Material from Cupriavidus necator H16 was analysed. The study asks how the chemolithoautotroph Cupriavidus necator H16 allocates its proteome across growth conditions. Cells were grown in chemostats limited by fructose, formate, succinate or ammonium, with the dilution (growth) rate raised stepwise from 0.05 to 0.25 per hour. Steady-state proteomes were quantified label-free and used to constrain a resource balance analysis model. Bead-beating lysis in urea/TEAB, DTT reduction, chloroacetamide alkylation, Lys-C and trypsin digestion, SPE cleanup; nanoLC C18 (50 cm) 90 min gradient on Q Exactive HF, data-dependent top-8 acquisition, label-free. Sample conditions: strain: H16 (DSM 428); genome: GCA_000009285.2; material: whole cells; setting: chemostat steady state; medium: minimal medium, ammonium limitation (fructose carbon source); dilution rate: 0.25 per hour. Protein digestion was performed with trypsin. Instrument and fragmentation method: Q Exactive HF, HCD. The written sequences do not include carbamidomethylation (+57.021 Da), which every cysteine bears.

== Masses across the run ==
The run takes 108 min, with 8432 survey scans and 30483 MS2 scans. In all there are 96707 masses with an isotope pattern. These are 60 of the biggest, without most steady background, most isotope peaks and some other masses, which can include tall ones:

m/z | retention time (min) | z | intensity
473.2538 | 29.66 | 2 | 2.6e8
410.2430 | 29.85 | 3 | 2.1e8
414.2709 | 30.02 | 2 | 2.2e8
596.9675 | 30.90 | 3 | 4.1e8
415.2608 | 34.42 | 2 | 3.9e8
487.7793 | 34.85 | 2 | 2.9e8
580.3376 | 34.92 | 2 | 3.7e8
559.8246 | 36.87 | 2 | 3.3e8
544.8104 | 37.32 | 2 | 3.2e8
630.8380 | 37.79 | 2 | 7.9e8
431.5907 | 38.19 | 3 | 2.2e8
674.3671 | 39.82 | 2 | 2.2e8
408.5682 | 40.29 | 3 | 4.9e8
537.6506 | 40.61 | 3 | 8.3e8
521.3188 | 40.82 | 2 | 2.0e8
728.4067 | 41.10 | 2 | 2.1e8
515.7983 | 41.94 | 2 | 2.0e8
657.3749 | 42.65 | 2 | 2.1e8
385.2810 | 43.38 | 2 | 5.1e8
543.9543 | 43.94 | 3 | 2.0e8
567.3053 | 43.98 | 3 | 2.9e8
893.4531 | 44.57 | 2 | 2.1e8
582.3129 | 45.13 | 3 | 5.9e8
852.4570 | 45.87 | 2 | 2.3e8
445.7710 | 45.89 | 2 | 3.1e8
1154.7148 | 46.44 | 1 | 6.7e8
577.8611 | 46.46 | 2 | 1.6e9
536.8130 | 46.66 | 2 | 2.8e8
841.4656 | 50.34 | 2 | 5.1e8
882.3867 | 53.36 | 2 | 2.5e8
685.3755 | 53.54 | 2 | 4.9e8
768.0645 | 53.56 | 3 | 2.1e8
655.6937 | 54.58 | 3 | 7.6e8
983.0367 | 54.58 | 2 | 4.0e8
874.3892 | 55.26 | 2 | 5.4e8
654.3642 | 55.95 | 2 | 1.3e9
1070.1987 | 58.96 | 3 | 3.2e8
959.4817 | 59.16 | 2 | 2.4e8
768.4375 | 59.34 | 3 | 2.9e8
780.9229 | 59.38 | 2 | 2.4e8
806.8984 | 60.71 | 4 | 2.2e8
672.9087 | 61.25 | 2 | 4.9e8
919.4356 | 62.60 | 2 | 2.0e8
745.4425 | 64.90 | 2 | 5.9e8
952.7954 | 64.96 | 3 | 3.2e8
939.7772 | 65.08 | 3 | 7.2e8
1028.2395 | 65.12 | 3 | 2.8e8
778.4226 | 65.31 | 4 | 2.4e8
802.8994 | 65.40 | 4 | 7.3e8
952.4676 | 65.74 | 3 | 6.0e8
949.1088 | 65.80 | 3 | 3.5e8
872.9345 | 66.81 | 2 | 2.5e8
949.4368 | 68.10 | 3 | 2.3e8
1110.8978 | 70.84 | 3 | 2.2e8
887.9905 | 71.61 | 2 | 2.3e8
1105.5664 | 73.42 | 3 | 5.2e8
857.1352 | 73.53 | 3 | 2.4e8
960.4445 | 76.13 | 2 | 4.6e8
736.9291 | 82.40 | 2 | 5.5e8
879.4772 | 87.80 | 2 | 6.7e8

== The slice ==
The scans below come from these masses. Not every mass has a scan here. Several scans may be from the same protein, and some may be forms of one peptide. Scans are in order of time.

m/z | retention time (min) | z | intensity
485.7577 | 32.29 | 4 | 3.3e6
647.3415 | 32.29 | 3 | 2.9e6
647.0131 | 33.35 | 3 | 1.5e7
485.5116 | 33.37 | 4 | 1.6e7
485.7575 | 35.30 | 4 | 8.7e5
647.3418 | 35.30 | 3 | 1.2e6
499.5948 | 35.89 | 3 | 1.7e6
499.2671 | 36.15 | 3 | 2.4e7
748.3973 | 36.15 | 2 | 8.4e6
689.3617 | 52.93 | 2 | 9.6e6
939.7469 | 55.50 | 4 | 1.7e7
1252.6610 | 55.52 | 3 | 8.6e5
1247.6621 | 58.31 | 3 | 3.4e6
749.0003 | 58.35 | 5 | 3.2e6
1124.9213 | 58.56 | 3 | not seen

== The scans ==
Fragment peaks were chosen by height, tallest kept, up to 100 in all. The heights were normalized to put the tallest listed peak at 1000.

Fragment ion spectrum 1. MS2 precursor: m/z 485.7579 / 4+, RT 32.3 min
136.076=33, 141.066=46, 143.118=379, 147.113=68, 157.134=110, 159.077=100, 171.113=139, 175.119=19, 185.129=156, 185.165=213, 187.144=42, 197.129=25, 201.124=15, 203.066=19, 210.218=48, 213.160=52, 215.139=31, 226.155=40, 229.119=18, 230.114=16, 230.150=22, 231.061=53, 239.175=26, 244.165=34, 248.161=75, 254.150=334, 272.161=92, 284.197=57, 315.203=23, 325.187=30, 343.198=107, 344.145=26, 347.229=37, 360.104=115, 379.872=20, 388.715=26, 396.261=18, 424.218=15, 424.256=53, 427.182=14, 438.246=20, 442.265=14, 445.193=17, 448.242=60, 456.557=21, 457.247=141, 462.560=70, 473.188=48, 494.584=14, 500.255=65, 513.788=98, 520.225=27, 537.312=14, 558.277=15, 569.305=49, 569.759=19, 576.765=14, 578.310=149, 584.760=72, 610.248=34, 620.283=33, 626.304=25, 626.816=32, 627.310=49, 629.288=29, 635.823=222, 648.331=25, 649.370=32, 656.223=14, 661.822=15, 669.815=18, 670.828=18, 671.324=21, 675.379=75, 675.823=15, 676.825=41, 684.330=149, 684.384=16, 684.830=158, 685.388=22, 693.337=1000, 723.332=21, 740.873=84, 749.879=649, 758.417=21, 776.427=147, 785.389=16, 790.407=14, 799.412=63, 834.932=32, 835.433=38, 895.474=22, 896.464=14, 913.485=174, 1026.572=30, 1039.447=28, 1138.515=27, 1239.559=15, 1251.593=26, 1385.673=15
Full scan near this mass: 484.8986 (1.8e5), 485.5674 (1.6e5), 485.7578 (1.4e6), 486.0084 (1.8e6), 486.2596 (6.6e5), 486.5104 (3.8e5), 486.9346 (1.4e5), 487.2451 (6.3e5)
Fragment matches: 141.066 -> b2-H2O, 143.118 -> internal AV-CO, 147.113 -> y1, 157.134 -> internal LA-CO, 159.077 -> b2, 171.113 -> internal AV, 185.129 -> internal LA, 185.165 -> internal VL-CO, 187.144 -> internal TL-CO, 197.129 -> internal TL-H2O, 201.124 -> internal VT, 203.066 -> internal N[Deamidated]D-CO, 213.160 -> internal VL, 215.139 -> internal TL, 229.119 -> internal LN[Deamidated], 230.150 -> y2-H2O, 231.061 -> internal N[Deamidated]D, 244.165 -> a3, 248.161 -> y2, 254.150 -> b3-H2O, 272.161 -> b3, 284.197 -> internal LAV, 315.203 -> a4, 325.187 -> b4-H2O, 343.198 -> b4, 344.145 -> internal LN[Deamidated]D, 347.229 -> y3, 360.104 -> internal N[Deamidated]DE, 388.715 -> y7(2+), 424.218 -> y11(3+), 424.256 -> b5-H2O, 442.265 -> b5, 448.242 -> y8-H2O(2+), 457.247 -> y8(2+), 462.560 -> y12(3+), 473.188 -> internal LN[Deamidated]DE, 500.255 -> y13(3+), 513.788 -> y9(2+), 569.305 -> y10-H2O(2+), 578.310 -> y10(2+), 626.816 -> y11-H2O(2+), 627.310 -> y11-NH3(2+), 635.823 -> y11(2+), 675.379 -> y6, 684.330 -> y12-H2O(2+), 684.830 -> y12-NH3(2+), 693.337 -> y12(2+), 740.873 -> y13-H2O(2+), 749.879 -> y13(2+), 758.417 -> y7-H2O, 776.427 -> y7, 790.407 -> y14-H2O(2+), 799.412 -> y14(2+), 834.932 -> y15(2+), 835.433 -> y15(2+)+i, 895.474 -> y8-H2O, 896.464 -> y8-NH3, 913.485 -> y8, 1026.572 -> y9, 1385.673 -> y12
Putative peptide: GTLAVLN[Deamidated]DEIHTGRDVTK (secure)

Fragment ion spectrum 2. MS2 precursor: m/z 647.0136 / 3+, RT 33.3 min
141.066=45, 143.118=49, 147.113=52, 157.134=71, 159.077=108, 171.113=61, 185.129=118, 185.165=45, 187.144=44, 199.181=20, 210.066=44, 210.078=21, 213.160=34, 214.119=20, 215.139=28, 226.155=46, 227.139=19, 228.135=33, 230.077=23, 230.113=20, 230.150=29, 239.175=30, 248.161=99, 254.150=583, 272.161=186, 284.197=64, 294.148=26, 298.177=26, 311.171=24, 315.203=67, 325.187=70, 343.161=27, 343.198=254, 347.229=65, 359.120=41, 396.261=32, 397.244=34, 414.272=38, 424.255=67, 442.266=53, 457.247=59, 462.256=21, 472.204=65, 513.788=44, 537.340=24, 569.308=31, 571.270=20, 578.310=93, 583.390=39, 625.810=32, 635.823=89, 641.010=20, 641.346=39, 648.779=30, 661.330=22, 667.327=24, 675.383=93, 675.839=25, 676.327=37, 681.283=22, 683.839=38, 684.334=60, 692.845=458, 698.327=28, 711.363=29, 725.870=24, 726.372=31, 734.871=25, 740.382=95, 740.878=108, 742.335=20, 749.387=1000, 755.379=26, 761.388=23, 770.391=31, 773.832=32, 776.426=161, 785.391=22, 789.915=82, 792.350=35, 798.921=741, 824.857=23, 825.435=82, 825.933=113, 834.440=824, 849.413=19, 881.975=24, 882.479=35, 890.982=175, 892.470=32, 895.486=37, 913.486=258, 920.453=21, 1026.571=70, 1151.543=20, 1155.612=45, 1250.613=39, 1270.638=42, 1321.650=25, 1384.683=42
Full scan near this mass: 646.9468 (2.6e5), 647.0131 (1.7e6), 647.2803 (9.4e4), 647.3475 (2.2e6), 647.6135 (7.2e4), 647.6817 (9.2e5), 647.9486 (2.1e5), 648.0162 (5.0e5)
Relative to scan 1, the neutral mass is about 0.98 Da lighter. Shared peaks include scan 1's y6, y7, y8, y8(2+), y9, y9(2+), y10(2+) and y11(2+). Shifted by that mass, divided by the ion's charge: that scan's y12 to 1384.683, y12(2+) to 692.845, y13(2+) to 749.387, y14(2+) to 798.921, y15(2+) to 834.440.
Fragment matches: 141.066 -> b2-H2O, 143.118 -> internal AV-CO, 147.113 -> y1, 157.134 -> internal LA-CO, 159.077 -> b2, 171.113 -> internal AV, 185.129 -> internal LA, 185.165 -> internal VL-CO, 187.144 -> internal TL-CO, 213.160 -> internal VL, 215.139 -> internal TL, 228.135 -> internal LN, 230.077 -> internal ND, 230.150 -> y2-H2O, 248.161 -> y2, 254.150 -> b3-H2O, 272.161 -> b3, 284.197 -> internal LAV, 315.203 -> a4, 325.187 -> b4-H2O, 343.161 -> internal LND, 343.198 -> b4, 347.229 -> y3, 359.120 -> internal NDE, 414.272 -> a5, 424.255 -> b5-H2O, 442.266 -> b5, 457.247 -> y8(2+), 462.256 -> y4, 472.204 -> internal LNDE, 513.788 -> y9(2+), 537.340 -> b6-H2O, 569.308 -> y10-H2O(2+), 578.310 -> y10(2+), 635.823 -> y11(2+), 641.010 -> precursor-H2O(3+), 641.346 -> precursor-H2O(3+)+i, 675.383 -> y6, 683.839 -> y12-H2O(2+), 684.334 -> y12-NH3(2+), 692.845 -> y12(2+), 740.382 -> y13-H2O(2+), 740.878 -> y13-NH3(2+), 749.387 -> y13(2+), 776.426 -> y7, 789.915 -> y14-H2O(2+), 798.921 -> y14(2+), 825.435 -> y15-H2O(2+), 825.933 -> y15-NH3(2+), 834.440 -> y15(2+), 881.975 -> y16-H2O(2+), 882.479 -> y16-H2O(2+)+i, 890.982 -> y16(2+), 913.486 -> y8, 1026.571 -> y9, 1155.612 -> y10, 1270.638 -> y11, 1384.683 -> y12
Putative peptide: GTLAVLNDEIHTGRDVTK (secure)

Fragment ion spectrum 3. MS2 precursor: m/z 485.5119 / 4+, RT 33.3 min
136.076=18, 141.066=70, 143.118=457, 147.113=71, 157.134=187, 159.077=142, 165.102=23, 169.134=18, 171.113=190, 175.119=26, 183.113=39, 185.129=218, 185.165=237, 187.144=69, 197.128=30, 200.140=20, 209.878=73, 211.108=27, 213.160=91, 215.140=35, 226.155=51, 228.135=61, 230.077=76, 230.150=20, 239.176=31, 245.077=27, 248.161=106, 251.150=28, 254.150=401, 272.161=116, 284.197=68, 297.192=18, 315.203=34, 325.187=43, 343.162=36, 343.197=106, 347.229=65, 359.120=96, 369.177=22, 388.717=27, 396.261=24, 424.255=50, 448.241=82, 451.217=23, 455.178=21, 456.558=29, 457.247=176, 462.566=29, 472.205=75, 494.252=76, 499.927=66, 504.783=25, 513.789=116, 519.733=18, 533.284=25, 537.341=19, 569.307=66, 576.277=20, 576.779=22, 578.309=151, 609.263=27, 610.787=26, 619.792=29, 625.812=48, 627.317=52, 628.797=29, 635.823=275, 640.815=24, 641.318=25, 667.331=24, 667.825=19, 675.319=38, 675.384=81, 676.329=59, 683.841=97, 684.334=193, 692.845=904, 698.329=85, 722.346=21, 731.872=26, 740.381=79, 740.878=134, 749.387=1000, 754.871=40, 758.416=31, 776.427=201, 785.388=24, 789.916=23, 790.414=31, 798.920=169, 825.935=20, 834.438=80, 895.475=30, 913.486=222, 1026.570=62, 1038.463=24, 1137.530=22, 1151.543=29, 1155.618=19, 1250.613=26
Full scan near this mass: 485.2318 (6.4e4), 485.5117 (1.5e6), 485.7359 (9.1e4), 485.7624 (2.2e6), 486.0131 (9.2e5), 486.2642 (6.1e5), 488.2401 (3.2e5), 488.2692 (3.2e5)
Same neutral mass as scan 2, at another charge and at about the same time. Recurring here: that scan's y9(2+), y10, y10(2+), y11(2+), y12(2+), y13(2+), y14(2+) and y15(2+).
Fragment matches: 141.066 -> b2-H2O, 143.118 -> internal AV-CO, 147.113 -> y1, 157.134 -> internal LA-CO, 159.077 -> b2, 171.113 -> internal AV, 185.129 -> internal LA, 185.165 -> internal VL-CO, 187.144 -> internal TL-CO, 197.128 -> internal TL-H2O, 200.140 -> internal LN-CO, 213.160 -> internal VL, 215.140 -> internal TL, 228.135 -> internal LN, 230.077 -> internal ND, 230.150 -> y2-H2O, 245.077 -> internal DE, 248.161 -> y2, 251.150 -> internal IH, 254.150 -> b3-H2O, 272.161 -> b3, 284.197 -> internal LAV, 315.203 -> a4, 325.187 -> b4-H2O, 343.162 -> internal LND, 343.197 -> b4, 347.229 -> y3, 359.120 -> internal NDE, 388.717 -> y7(2+), 424.255 -> b5-H2O, 448.241 -> y8-H2O(2+), 457.247 -> y8(2+), 472.205 -> internal LNDE, 499.927 -> y13(3+), 504.783 -> y9-H2O(2+), 513.789 -> y9(2+), 537.341 -> b6-H2O, 569.307 -> y10-H2O(2+), 578.309 -> y10(2+), 635.823 -> y11(2+), 675.384 -> y6, 683.841 -> y12-H2O(2+), 684.334 -> y12-NH3(2+), 692.845 -> y12(2+), 740.381 -> y13-H2O(2+), 740.878 -> y13-NH3(2+), 749.387 -> y13(2+), 758.416 -> y7-H2O, 776.427 -> y7, 789.916 -> y14-H2O(2+), 790.414 -> y14-NH3(2+), 798.920 -> y14(2+), 834.438 -> y15(2+), 895.475 -> y8-H2O, 913.486 -> y8, 1026.570 -> y9, 1155.618 -> y10
Putative peptide: GTLAVLNDEIHTGRDVTK (secure)

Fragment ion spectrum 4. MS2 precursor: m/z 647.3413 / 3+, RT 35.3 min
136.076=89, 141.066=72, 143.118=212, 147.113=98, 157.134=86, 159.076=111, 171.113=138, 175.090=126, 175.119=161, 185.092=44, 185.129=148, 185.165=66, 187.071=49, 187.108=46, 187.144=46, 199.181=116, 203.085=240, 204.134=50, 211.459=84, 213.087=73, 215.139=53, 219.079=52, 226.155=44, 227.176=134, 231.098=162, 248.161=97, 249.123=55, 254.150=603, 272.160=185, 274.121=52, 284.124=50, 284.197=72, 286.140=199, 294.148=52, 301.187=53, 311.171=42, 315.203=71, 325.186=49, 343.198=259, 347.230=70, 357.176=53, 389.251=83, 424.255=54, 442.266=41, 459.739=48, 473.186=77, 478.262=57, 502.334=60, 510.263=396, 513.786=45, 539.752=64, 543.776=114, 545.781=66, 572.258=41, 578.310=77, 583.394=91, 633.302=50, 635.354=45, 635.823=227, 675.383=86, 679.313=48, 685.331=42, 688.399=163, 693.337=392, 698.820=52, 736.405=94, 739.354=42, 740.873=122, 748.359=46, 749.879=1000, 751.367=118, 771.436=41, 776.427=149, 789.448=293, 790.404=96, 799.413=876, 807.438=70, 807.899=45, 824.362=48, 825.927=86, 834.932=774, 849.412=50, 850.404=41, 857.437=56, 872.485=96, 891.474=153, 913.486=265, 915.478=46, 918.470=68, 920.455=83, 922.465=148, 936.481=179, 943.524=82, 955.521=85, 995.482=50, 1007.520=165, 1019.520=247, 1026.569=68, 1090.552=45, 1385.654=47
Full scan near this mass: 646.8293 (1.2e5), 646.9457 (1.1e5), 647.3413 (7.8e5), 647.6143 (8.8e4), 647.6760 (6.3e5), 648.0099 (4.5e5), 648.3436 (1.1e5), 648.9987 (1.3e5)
The same neutral mass as scan 1, in a different charge state, but 3 min later. Shared peaks include that scan's y9(2+), y10(2+), y11(2+), y12, y12(2+), y13(2+), y14(2+) and y15(2+).
Fragment matches: 141.066 -> b2-H2O, 143.118 -> internal AV-CO, 147.113 -> y1, 157.134 -> internal LA-CO, 159.076 -> b2, 171.113 -> internal AV, 185.129 -> internal LA, 187.144 -> internal TL-CO, 215.139 -> internal TL, 248.161 -> y2, 254.150 -> b3-H2O, 272.160 -> b3, 284.197 -> internal LAV, 315.203 -> a4, 325.186 -> b4-H2O, 343.198 -> b4, 347.230 -> y3, 424.255 -> b5-H2O, 442.266 -> b5, 473.186 -> internal LN[Deamidated]DE, 513.786 -> y9(2+), 578.310 -> y10(2+), 635.823 -> y11(2+), 675.383 -> y6, 693.337 -> y12(2+), 740.873 -> y13-H2O(2+), 749.879 -> y13(2+), 776.427 -> y7, 790.404 -> y14-H2O(2+), 799.413 -> y14(2+), 825.927 -> y15-H2O(2+), 834.932 -> y15(2+), 891.474 -> y16(2+), 913.486 -> y8, 1026.569 -> y9, 1385.654 -> y12
Putative peptide: GTLAVLN[Deamidated]DEIHTGRDVTK (secure)

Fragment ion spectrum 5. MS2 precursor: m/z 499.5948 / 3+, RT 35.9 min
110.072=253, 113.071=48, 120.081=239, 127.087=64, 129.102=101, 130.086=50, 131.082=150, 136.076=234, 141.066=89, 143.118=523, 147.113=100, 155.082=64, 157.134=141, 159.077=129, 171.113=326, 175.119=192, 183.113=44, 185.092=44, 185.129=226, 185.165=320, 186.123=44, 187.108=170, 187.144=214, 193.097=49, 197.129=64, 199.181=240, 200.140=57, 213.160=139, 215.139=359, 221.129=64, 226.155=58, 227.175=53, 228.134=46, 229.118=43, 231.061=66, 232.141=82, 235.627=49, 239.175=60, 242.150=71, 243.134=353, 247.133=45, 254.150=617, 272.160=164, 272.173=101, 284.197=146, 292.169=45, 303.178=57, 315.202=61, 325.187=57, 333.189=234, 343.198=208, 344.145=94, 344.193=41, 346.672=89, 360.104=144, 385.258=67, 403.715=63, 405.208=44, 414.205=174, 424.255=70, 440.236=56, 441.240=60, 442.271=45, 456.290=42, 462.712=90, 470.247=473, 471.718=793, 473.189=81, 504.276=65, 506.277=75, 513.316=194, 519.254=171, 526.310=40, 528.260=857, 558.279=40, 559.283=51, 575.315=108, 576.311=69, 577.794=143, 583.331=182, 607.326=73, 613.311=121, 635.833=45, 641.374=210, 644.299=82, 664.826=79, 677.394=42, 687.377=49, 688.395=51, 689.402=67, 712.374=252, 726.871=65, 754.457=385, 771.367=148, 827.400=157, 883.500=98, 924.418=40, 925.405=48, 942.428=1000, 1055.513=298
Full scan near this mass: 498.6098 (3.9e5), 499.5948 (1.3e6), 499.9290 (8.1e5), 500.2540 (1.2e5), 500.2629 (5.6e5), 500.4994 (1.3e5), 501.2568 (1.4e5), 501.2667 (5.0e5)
Against scan 4, the neutral mass is about 443.24 Da lighter. Recurring here: scan 4's b2, b3, b4 and b5. Shifted by that mass, divided by the ion's charge: that scan's y6 to 232.141 (y2 here), y7 to 333.189 (y3 here), y8 to 470.247 (y4 here), y9 to 583.331 (y5 here), y9(2+) to 292.169 (y5(2+) here).
Fragment matches: 110.072 -> Imm-H, 131.082 -> a2, 141.066 -> b2-H2O, 143.118 -> internal AV-CO, 157.134 -> internal LA-CO, 159.077 -> b2, 171.113 -> internal AV, 175.119 -> y1, 185.129 -> internal LA, 185.165 -> internal VL-CO, 187.144 -> internal TL-CO, 197.129 -> internal TL-H2O, 213.160 -> internal VL, 215.139 -> internal TL, 229.118 -> internal LN[Deamidated], 231.061 -> internal N[Deamidated]D, 232.141 -> y2, 235.627 -> y4(2+), 243.134 -> internal EI, 254.150 -> b3-H2O, 272.160 -> b3, 284.197 -> internal LAV, 292.169 -> y5(2+), 315.202 -> a4, 325.187 -> b4-H2O, 333.189 -> y3, 343.198 -> b4, 344.145 -> internal LN[Deamidated]D, 360.104 -> internal N[Deamidated]DE, 414.205 -> y7(2+), 424.255 -> b5-H2O, 442.271 -> b5, 462.712 -> y8-H2O(2+), 470.247 -> y4, 471.718 -> y8(2+), 473.189 -> internal LN[Deamidated]DE, 519.254 -> y9-H2O(2+), 528.260 -> y9(2+), 577.794 -> y10(2+), 583.331 -> y5, 613.311 -> y11(2+), 712.374 -> y6, 827.400 -> y7, 924.418 -> y8-H2O, 925.405 -> y8-NH3, 942.428 -> y8, 1055.513 -> y9
Putative peptide: GTLAVLN[Deamidated]DEIHTGR (secure)

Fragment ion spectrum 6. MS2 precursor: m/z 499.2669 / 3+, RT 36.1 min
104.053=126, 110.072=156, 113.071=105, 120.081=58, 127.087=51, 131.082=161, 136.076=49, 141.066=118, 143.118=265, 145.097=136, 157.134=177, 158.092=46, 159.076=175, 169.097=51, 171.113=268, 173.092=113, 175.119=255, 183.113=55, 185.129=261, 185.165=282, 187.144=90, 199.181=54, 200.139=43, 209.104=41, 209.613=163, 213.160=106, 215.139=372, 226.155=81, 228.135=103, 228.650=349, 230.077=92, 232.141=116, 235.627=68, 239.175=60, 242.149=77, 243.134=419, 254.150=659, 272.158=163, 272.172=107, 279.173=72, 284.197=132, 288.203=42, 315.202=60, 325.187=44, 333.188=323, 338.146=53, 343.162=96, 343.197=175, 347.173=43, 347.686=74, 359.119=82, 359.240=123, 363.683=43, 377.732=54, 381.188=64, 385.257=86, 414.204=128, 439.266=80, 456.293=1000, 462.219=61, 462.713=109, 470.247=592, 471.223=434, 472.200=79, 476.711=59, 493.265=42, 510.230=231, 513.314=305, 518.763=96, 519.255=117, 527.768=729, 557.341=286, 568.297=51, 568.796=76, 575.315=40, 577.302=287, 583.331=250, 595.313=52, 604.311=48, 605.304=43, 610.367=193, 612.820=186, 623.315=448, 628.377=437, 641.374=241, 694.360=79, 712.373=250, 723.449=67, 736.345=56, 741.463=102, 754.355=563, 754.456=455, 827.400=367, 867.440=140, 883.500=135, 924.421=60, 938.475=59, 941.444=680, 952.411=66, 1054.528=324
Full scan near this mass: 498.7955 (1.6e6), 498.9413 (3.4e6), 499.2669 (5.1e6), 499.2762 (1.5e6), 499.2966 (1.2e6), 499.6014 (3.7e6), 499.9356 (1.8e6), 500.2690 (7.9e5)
Relative to scan 5, this peptide measures about 0.98 Da lighter. The peaks in common include scan 5's y2, y3, y4, y4(2+), y5, y6, y7 and y7(2+). Shifted by that mass, divided by the ion's charge: that scan's y8 to 941.444, y8(2+) to 471.223, y9 to 1054.528, y9(2+) to 527.768, y10(2+) to 577.302.
Fragment matches: 110.072 -> Imm-H, 131.082 -> a2, 141.066 -> b2-H2O, 143.118 -> internal AV-CO, 157.134 -> internal LA-CO, 158.092 -> y1-NH3, 159.076 -> b2, 171.113 -> internal AV, 175.119 -> y1, 185.129 -> internal LA, 185.165 -> internal VL-CO, 187.144 -> internal TL-CO, 200.139 -> internal LN-CO, 213.160 -> internal VL, 215.139 -> internal TL, 228.135 -> internal LN, 230.077 -> internal ND, 232.141 -> y2, 235.627 -> y4(2+), 254.150 -> b3-H2O, 272.158 -> b3, 284.197 -> internal LAV, 315.202 -> a4, 325.187 -> b4-H2O, 333.188 -> y3, 343.162 -> internal LND, 343.197 -> b4, 347.686 -> y6-H2O(2+), 359.119 -> internal NDE, 414.204 -> y7(2+), 462.219 -> y8-H2O(2+), 462.713 -> y8-NH3(2+), 470.247 -> y4, 471.223 -> y8(2+), 493.265 -> precursor-H2O(3+), 518.763 -> y9-H2O(2+), 519.255 -> y9-NH3(2+), 527.768 -> y9(2+), 568.297 -> y10-H2O(2+), 577.302 -> y10(2+), 583.331 -> y5, 604.311 -> y11-NH3(2+), 612.820 -> y11(2+), 694.360 -> y6-H2O, 712.373 -> y6, 827.400 -> y7, 924.421 -> y8-NH3, 941.444 -> y8, 1054.528 -> y9
Putative peptide: GTLAVLNDEIHTGR (secure)
Apparently also in the isolation window: LELQQLPR (2+), giving 243.134 -> b2, 272.172 -> y2, 385.257 -> y3, 513.314 -> y4, 641.374 -> y5, 754.456 -> y6, 883.500 -> y7

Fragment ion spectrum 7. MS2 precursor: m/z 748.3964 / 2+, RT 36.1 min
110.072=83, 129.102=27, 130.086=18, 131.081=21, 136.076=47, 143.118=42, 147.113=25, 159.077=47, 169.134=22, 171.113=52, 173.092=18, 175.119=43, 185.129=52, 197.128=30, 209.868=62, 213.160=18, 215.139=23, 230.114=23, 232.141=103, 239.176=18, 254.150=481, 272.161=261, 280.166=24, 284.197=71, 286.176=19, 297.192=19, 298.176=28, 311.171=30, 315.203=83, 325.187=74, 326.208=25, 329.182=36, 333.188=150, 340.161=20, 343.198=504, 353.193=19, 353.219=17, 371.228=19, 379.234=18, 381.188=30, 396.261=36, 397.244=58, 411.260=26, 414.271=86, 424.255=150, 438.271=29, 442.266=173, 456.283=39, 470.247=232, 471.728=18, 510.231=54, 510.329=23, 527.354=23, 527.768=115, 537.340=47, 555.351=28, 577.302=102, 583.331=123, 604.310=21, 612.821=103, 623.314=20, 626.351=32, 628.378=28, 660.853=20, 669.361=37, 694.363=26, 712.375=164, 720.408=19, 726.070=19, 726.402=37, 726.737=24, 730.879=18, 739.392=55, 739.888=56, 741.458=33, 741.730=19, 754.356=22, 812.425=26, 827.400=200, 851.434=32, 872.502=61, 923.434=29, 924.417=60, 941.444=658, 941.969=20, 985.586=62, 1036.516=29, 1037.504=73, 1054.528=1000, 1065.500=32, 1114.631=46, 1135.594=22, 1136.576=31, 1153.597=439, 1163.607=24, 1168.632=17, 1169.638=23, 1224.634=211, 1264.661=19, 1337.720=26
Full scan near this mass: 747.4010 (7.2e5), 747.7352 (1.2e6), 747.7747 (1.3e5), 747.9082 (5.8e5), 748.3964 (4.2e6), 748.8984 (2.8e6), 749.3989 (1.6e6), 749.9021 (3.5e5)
The same neutral mass as scan 6, at another charge and at about the same time. Shared peaks include that scan's y5, y6, y7, y8, y9, y9(2+), y10(2+) and y11(2+).
Fragment matches: 110.072 -> Imm-H, 131.081 -> a2, 143.118 -> internal AV-CO, 159.077 -> b2, 171.113 -> internal AV, 175.119 -> y1, 185.129 -> internal LA, 197.128 -> internal TL-H2O, 213.160 -> internal VL, 215.139 -> internal TL, 232.141 -> y2, 254.150 -> b3-H2O, 272.161 -> b3, 284.197 -> internal LAV, 286.176 -> internal TLA, 315.203 -> a4, 325.187 -> b4-H2O, 333.188 -> y3, 343.198 -> b4, 414.271 -> a5, 424.255 -> b5-H2O, 442.266 -> b5, 470.247 -> y4, 527.354 -> a6, 527.768 -> y9(2+), 537.340 -> b6-H2O, 555.351 -> b6, 577.302 -> y10(2+), 583.331 -> y5, 604.310 -> y11-NH3(2+), 612.821 -> y11(2+), 660.853 -> y12-NH3(2+), 669.361 -> y12(2+), 694.363 -> y6-H2O, 712.375 -> y6, 739.392 -> precursor-H2O(2+), 739.888 -> precursor-NH3(2+), 827.400 -> y7, 923.434 -> y8-H2O, 924.417 -> y8-NH3, 941.444 -> y8, 1036.516 -> y9-H2O, 1037.504 -> y9-NH3, 1054.528 -> y9, 1135.594 -> y10-H2O, 1136.576 -> y10-NH3, 1153.597 -> y10, 1163.607 -> b11, 1224.634 -> y11, 1264.661 -> b12, 1337.720 -> y12
Putative peptide: GTLAVLNDEIHTGR (secure)

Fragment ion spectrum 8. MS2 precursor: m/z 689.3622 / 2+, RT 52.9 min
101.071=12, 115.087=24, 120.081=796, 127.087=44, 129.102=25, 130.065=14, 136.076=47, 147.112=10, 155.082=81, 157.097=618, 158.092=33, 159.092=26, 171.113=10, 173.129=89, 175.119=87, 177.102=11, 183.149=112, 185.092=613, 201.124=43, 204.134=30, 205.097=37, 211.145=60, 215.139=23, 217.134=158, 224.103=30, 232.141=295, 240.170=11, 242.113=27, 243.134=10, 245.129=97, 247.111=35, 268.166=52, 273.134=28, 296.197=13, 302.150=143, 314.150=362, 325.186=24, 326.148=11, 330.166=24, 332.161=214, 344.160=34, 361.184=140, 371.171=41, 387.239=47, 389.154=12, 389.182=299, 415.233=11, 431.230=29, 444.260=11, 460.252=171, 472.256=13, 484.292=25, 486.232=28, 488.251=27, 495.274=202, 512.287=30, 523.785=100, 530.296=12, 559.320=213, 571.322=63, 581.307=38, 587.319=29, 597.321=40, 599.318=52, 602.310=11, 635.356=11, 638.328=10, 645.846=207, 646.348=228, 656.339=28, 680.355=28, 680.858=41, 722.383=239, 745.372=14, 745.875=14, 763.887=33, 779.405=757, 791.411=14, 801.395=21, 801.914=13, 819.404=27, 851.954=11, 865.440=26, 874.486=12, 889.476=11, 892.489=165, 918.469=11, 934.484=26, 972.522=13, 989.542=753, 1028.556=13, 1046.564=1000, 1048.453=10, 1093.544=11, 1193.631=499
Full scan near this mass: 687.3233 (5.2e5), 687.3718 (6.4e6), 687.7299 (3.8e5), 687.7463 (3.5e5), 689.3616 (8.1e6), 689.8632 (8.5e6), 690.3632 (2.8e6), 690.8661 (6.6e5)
Fragment matches: 120.081 -> Imm-F, 127.087 -> internal GP-CO, 136.076 -> Imm-Y, 155.082 -> internal GP, 157.097 -> a2, 158.092 -> y1-NH3, 171.113 -> internal LG, 175.119 -> y1, 177.102 -> internal FG-CO, 183.149 -> internal PL-CO, 185.092 -> b2, 205.097 -> internal FG, 211.145 -> internal PL, 217.134 -> internal PF-CO, 232.141 -> y2, 245.129 -> internal PF, 268.166 -> internal GPL, 302.150 -> internal PFG, 314.150 -> b3-H2O, 325.186 -> internal GPLG, 332.161 -> b3, 344.160 -> y3-NH3, 361.184 -> y3, 371.171 -> b4-H2O, 389.182 -> b4, 415.233 -> internal FGPL, 431.230 -> internal PLGY, 460.252 -> y4, 486.232 -> b5, 495.274 -> y9(2+), 512.287 -> internal PFGPL, 523.785 -> y10(2+), 530.296 -> internal PLGYV, 559.320 -> y5, 571.322 -> a6, 581.307 -> b6-H2O, 597.321 -> y11(2+), 599.318 -> b6, 638.328 -> b7-H2O, 645.846 -> y12(2+), 646.348 -> y12(2+)+i, 656.339 -> b7, 680.355 -> precursor-H2O(2+), 680.858 -> precursor-H2O(2+)+i, 722.383 -> y6, 779.405 -> y7, 791.411 -> a8, 801.395 -> b8-H2O, 819.404 -> b8, 874.486 -> y8-H2O, 892.489 -> y8, 918.469 -> b9, 972.522 -> y9-NH3, 989.542 -> y9, 1028.556 -> y10-H2O, 1046.564 -> y10, 1193.631 -> y11
Putative peptide: SPFGPLGYVVEGR (secure)

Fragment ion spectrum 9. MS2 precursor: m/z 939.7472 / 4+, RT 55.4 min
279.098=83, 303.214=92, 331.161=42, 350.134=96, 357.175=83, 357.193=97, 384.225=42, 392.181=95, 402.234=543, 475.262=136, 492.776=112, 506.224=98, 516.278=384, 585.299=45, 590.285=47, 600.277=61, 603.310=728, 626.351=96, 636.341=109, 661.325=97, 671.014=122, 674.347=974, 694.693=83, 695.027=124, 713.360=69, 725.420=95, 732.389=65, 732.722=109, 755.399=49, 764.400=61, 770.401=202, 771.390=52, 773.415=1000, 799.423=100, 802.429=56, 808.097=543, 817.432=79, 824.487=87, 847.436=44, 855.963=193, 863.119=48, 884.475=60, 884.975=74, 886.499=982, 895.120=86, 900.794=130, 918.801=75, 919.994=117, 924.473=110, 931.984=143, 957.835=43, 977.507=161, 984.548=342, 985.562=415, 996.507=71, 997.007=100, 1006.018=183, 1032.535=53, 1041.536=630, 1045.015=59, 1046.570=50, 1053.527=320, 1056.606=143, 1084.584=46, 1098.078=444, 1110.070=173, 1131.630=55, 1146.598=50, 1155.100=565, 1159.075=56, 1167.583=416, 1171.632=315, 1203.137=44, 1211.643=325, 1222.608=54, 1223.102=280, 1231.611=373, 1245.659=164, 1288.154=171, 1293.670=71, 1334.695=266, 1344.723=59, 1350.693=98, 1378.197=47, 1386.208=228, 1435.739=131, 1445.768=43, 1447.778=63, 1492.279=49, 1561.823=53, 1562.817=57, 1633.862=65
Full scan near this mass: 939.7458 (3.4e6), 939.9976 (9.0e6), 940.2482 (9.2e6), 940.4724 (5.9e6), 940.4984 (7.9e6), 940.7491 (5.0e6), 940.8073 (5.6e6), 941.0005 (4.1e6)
Fragment matches: 279.098 -> internal YD, 331.161 -> b3, 350.134 -> internal YDA, 357.175 -> internal LGAD, 384.225 -> y4-H2O, 392.181 -> internal LYD, 402.234 -> y4, 506.224 -> internal NLYD, 516.278 -> y5, 585.299 -> y6-H2O, 603.310 -> y6, 626.351 -> b6, 636.341 -> b12(2+), 671.014 -> b21(3+), 674.347 -> y7, 694.693 -> b22(3+), 695.027 -> b22(3+)+i, 725.420 -> b7, 732.389 -> b23(3+), 732.722 -> b23(3+)+i, 755.399 -> y8-H2O, 770.401 -> b24(3+), 773.415 -> y8, 799.423 -> b16(2+), 808.097 -> b25(3+), 824.487 -> b8, 855.963 -> b17(2+), 884.475 -> b18(2+), 884.975 -> b18(2+)+i, 886.499 -> y9, 900.794 -> b27(3+), 919.994 -> b19(2+), 924.473 -> b28(3+), 977.507 -> b20(2+), 985.562 -> y10, 997.007 -> b21-H2O(2+), 1006.018 -> b21(2+), 1032.535 -> b22-H2O(2+), 1041.536 -> b22(2+), 1056.606 -> y11, 1098.078 -> b23(2+), 1155.100 -> b24(2+), 1171.632 -> y12, 1203.137 -> b25-NH3(2+), 1211.643 -> b25(2+), 1334.695 -> y13, 1350.693 -> b27(2+), 1386.208 -> b28(2+), 1435.739 -> b29(2+), 1447.778 -> y14, 1492.279 -> b30(2+), 1561.823 -> y15, 1562.817 -> y15+i
Putative peptide: SDKPVVVVGSM[Oxidation]RPGTALGADGALNLYDAVLVASNPASK (secure)
Apparently also in the isolation window: GWIQDINETQSTTVNFPILADGDRK (3+), giving 303.214 -> y2, 357.193 -> b3, 475.262 -> y4, 590.285 -> y5, 600.277 -> b5, 661.325 -> y6, 713.360 -> b6, 984.548 -> y9, 1245.659 -> y11, 1344.723 -> y12, 1445.768 -> y13, 1633.862 -> y15

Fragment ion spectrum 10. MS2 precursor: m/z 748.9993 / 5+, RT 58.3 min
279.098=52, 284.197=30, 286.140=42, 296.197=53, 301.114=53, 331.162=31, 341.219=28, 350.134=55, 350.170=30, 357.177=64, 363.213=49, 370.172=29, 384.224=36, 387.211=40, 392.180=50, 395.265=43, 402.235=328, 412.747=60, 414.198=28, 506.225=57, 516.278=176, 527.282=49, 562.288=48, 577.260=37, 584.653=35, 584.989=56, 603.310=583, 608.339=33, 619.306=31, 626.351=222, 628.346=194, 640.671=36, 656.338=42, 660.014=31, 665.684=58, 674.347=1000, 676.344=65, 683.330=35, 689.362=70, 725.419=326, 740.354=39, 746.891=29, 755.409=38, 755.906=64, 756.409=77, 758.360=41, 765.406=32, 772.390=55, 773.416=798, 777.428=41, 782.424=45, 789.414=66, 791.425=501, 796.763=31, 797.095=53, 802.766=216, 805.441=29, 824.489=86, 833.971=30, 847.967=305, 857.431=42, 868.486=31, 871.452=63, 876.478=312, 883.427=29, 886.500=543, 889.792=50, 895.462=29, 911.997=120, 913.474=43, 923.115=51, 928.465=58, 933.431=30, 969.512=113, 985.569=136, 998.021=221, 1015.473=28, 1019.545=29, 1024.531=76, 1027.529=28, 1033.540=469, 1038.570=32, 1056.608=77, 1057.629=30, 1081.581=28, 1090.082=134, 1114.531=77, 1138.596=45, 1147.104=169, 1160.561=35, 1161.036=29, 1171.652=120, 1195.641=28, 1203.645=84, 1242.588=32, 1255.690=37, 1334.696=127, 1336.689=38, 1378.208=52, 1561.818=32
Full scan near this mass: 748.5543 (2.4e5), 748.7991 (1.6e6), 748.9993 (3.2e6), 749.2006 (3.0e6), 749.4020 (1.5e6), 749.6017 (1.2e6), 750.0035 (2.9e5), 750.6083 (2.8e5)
Fragment matches: 279.098 -> internal YD, 284.197 -> internal AVL, 286.140 -> internal DAV, 296.197 -> internal PVV, 301.114 -> internal GADG, 331.162 -> b3, 341.219 -> internal LNL, 350.134 -> internal YDA, 357.177 -> internal LGAD, 363.213 -> b7(2+), 370.172 -> internal ASNP, 384.224 -> y4-H2O, 387.211 -> y8(2+), 392.180 -> internal LYD, 395.265 -> internal PVVV, 402.235 -> y4, 412.747 -> b8(2+), 506.225 -> internal NLYD, 516.278 -> y5, 527.282 -> b5, 584.653 -> b18(3+), 584.989 -> b18(3+)+i, 603.310 -> y6, 608.339 -> b19(3+), 626.351 -> b6, 628.346 -> b12(2+), 656.338 -> y7-H2O, 665.684 -> b21(3+), 674.347 -> y7, 689.362 -> b22(3+), 725.419 -> b7, 755.409 -> y8-H2O, 755.906 -> b15(2+), 756.409 -> b15(2+)+i, 773.416 -> y8, 782.424 -> b16-H2O(2+), 791.425 -> b16(2+), 802.766 -> b25(3+), 824.489 -> b8, 847.967 -> b17(2+), 868.486 -> y9-H2O, 876.478 -> b18(2+), 886.500 -> y9, 895.462 -> b27(3+), 911.997 -> b19(2+), 969.512 -> b20(2+), 985.569 -> y10, 998.021 -> b21(2+), 1024.531 -> b22-H2O(2+), 1033.540 -> b22(2+), 1056.608 -> y11, 1081.581 -> b11-H2O, 1090.082 -> b23(2+), 1138.596 -> b24-NH3(2+), 1147.104 -> b24(2+), 1203.645 -> b25(2+), 1255.690 -> b12, 1334.696 -> y13, 1378.208 -> b28(2+), 1561.818 -> y15
Putative peptide: SDKPVVVVGSMRPGTALGADGALNLYDAVLVASNPASK selected as M+1 (secure)

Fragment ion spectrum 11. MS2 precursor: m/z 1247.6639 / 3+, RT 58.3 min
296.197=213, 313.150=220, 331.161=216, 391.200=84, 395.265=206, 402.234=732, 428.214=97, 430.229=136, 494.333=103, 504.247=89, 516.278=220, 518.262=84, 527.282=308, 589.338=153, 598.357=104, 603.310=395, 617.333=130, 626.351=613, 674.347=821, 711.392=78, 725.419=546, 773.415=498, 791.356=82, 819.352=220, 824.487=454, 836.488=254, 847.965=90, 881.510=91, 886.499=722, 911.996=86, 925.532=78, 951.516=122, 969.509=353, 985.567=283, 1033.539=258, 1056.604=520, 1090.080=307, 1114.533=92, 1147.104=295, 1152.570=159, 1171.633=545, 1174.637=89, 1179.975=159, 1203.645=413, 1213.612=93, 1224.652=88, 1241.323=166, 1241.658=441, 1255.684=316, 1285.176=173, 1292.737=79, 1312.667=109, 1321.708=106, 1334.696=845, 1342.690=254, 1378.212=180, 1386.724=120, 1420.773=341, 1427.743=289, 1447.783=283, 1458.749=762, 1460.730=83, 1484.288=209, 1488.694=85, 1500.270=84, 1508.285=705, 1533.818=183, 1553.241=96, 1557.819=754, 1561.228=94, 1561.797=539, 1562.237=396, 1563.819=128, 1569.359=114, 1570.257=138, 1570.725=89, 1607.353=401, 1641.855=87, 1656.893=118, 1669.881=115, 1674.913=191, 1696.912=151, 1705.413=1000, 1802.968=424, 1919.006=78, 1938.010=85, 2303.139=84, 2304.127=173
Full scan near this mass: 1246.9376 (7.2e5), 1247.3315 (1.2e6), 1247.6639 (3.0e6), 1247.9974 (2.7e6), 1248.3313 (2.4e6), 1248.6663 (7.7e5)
Fragment matches: 296.197 -> internal PVV, 313.150 -> b3-H2O, 331.161 -> b3, 391.200 -> internal NLY, 395.265 -> internal PVVV, 402.234 -> y4, 428.214 -> b4, 494.333 -> internal PVVVV, 516.278 -> y5, 527.282 -> b5, 598.357 -> a6, 603.310 -> y6, 626.351 -> b6, 674.347 -> y7, 725.419 -> b7, 773.415 -> y8, 824.487 -> b8, 847.965 -> b17(2+), 881.510 -> b9, 886.499 -> y9, 911.996 -> b19(2+), 951.516 -> b10-NH3, 969.509 -> b20(2+), 985.567 -> y10, 1033.539 -> b22(2+), 1056.604 -> y11, 1090.080 -> b23(2+), 1147.104 -> b24(2+), 1171.633 -> y12, 1179.975 -> y36(3+), 1203.645 -> b25(2+), 1241.323 -> precursor-H2O(3+), 1241.658 -> precursor-NH3(3+), 1255.684 -> b12, 1285.176 -> b26(2+), 1334.696 -> y13, 1342.690 -> b27(2+), 1378.212 -> b28(2+), 1386.724 -> y28(2+), 1427.743 -> b29(2+), 1447.783 -> y14, 1458.749 -> y30(2+), 1484.288 -> b30(2+), 1508.285 -> y31(2+), 1533.818 -> b31(2+), 1557.819 -> y32(2+), 1563.819 -> b16-H2O, 1607.353 -> y33(2+), 1656.893 -> y34(2+), 1669.881 -> b34(2+), 1674.913 -> y16, 1696.912 -> y35-NH3(2+), 1705.413 -> y35(2+), 1802.968 -> y18, 1938.010 -> b20
Putative peptide: SDKPVVVVGSMRPGTALGADGALNLYDAVLVASNPASK selected as M+1 (secure)

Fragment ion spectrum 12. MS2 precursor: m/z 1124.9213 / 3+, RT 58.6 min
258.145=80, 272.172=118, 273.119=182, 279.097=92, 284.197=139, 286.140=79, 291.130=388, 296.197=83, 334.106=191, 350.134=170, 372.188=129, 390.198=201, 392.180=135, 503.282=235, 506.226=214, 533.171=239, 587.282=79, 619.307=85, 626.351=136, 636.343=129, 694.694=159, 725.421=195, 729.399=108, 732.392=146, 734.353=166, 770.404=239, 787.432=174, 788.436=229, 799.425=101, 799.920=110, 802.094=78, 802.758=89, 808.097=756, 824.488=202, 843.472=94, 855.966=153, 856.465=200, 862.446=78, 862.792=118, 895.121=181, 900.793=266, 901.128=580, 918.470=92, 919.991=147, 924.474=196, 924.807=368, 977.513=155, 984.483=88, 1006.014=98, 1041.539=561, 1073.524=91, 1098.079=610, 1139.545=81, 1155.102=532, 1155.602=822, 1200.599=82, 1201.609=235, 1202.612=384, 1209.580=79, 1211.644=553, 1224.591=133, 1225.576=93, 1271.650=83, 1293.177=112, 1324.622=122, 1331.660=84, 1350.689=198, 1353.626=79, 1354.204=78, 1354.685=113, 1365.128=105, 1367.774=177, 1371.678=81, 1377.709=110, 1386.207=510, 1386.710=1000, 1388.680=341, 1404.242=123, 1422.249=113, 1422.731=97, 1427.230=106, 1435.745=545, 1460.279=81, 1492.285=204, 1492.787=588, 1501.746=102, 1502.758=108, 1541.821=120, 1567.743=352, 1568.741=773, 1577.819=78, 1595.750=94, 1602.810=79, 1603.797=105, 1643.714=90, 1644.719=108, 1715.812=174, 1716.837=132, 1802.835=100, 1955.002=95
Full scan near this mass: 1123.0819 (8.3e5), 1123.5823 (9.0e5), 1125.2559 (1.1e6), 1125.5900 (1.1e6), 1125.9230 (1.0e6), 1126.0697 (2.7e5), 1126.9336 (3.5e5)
Compared with scan 9, this peptide measures about 383.22 Da lighter. Recurring here: that scan's b22(2+), b23(2+), b24(2+), b25(2+), b27(2+), b28(2+), b29(2+) and b30(2+). Moved by the same mass: that scan's y7 to 291.130 (y3 here), y8 to 390.198 (y4 here), y9 to 503.282 (y5 here).
Fragment matches: 258.145 -> internal VAS, 273.119 -> y3-H2O, 284.197 -> internal AVL, 286.140 -> internal DAV, 291.130 -> y3, 296.197 -> internal PVV, 350.134 -> internal YDA, 372.188 -> y4-H2O, 390.198 -> y4, 392.180 -> internal LYD, 503.282 -> y5, 506.226 -> internal NLYD, 626.351 -> b6, 636.343 -> b12(2+), 725.421 -> b7, 770.404 -> y8-H2O, 799.425 -> b16(2+), 799.920 -> b16(2+)+i, 824.488 -> b8, 855.966 -> b17(2+), 856.465 -> b17(2+)+i, 919.991 -> b19(2+), 977.513 -> b20(2+), 1006.014 -> b21(2+), 1041.539 -> b22(2+), 1098.079 -> b23(2+), 1155.102 -> b24(2+), 1155.602 -> b24(2+)+i, 1211.644 -> b25(2+), 1293.177 -> b26(2+), 1350.689 -> b27(2+), 1386.207 -> b28(2+), 1386.710 -> b28(2+)+i, 1427.230 -> b29-NH3(2+), 1435.745 -> b29(2+), 1492.285 -> b30(2+), 1492.787 -> b30(2+)+i, 1541.821 -> b31(2+)
Putative peptide: SDKPVVVVGSM[Oxidation]RPGTALGADGALNLYDAVLVASN (secure)

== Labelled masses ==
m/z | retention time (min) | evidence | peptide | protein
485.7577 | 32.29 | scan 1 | GTLAVLN[Deamidated]DEIHTGRDVTK | ansA
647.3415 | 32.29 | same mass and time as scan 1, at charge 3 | GTLAVLN[Deamidated]DEIHTGRDVTK | ansA
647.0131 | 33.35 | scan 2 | GTLAVLNDEIHTGRDVTK | ansA
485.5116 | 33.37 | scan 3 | GTLAVLNDEIHTGRDVTK | ansA
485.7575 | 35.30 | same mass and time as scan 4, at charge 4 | GTLAVLN[Deamidated]DEIHTGRDVTK | ansA
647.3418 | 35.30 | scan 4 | GTLAVLN[Deamidated]DEIHTGRDVTK | ansA
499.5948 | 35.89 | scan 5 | GTLAVLN[Deamidated]DEIHTGR | ansA
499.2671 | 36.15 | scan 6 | GTLAVLNDEIHTGR | ansA
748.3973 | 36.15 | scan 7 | GTLAVLNDEIHTGR | ansA
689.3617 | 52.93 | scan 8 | SPFGPLGYVVEGR | ansA
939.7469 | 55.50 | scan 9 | SDKPVVVVGSM[Oxidation]RPGTALGADGALNLYDAVLVASNPASK | ansA
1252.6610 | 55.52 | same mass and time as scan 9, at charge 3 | SDKPVVVVGSM[Oxidation]RPGTALGADGALNLYDAVLVASNPASK | ansA
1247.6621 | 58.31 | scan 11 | SDKPVVVVGSMRPGTALGADGALNLYDAVLVASNPASK selected as M+1 | ansA
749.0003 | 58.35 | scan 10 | SDKPVVVVGSMRPGTALGADGALNLYDAVLVASNPASK selected as M+1 | ansA
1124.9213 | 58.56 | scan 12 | SDKPVVVVGSM[Oxidation]RPGTALGADGALNLYDAVLVASN | ansA

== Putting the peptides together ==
- Scans 1, 2, 3, 4, 5, 6, 7, 8, 9, 10, 11 and 12: 5 peptides of Asparaginase (ansA, Q0KAG0). These scans cover residues 154-191, 194-211 and 222-234 of its 374 residues.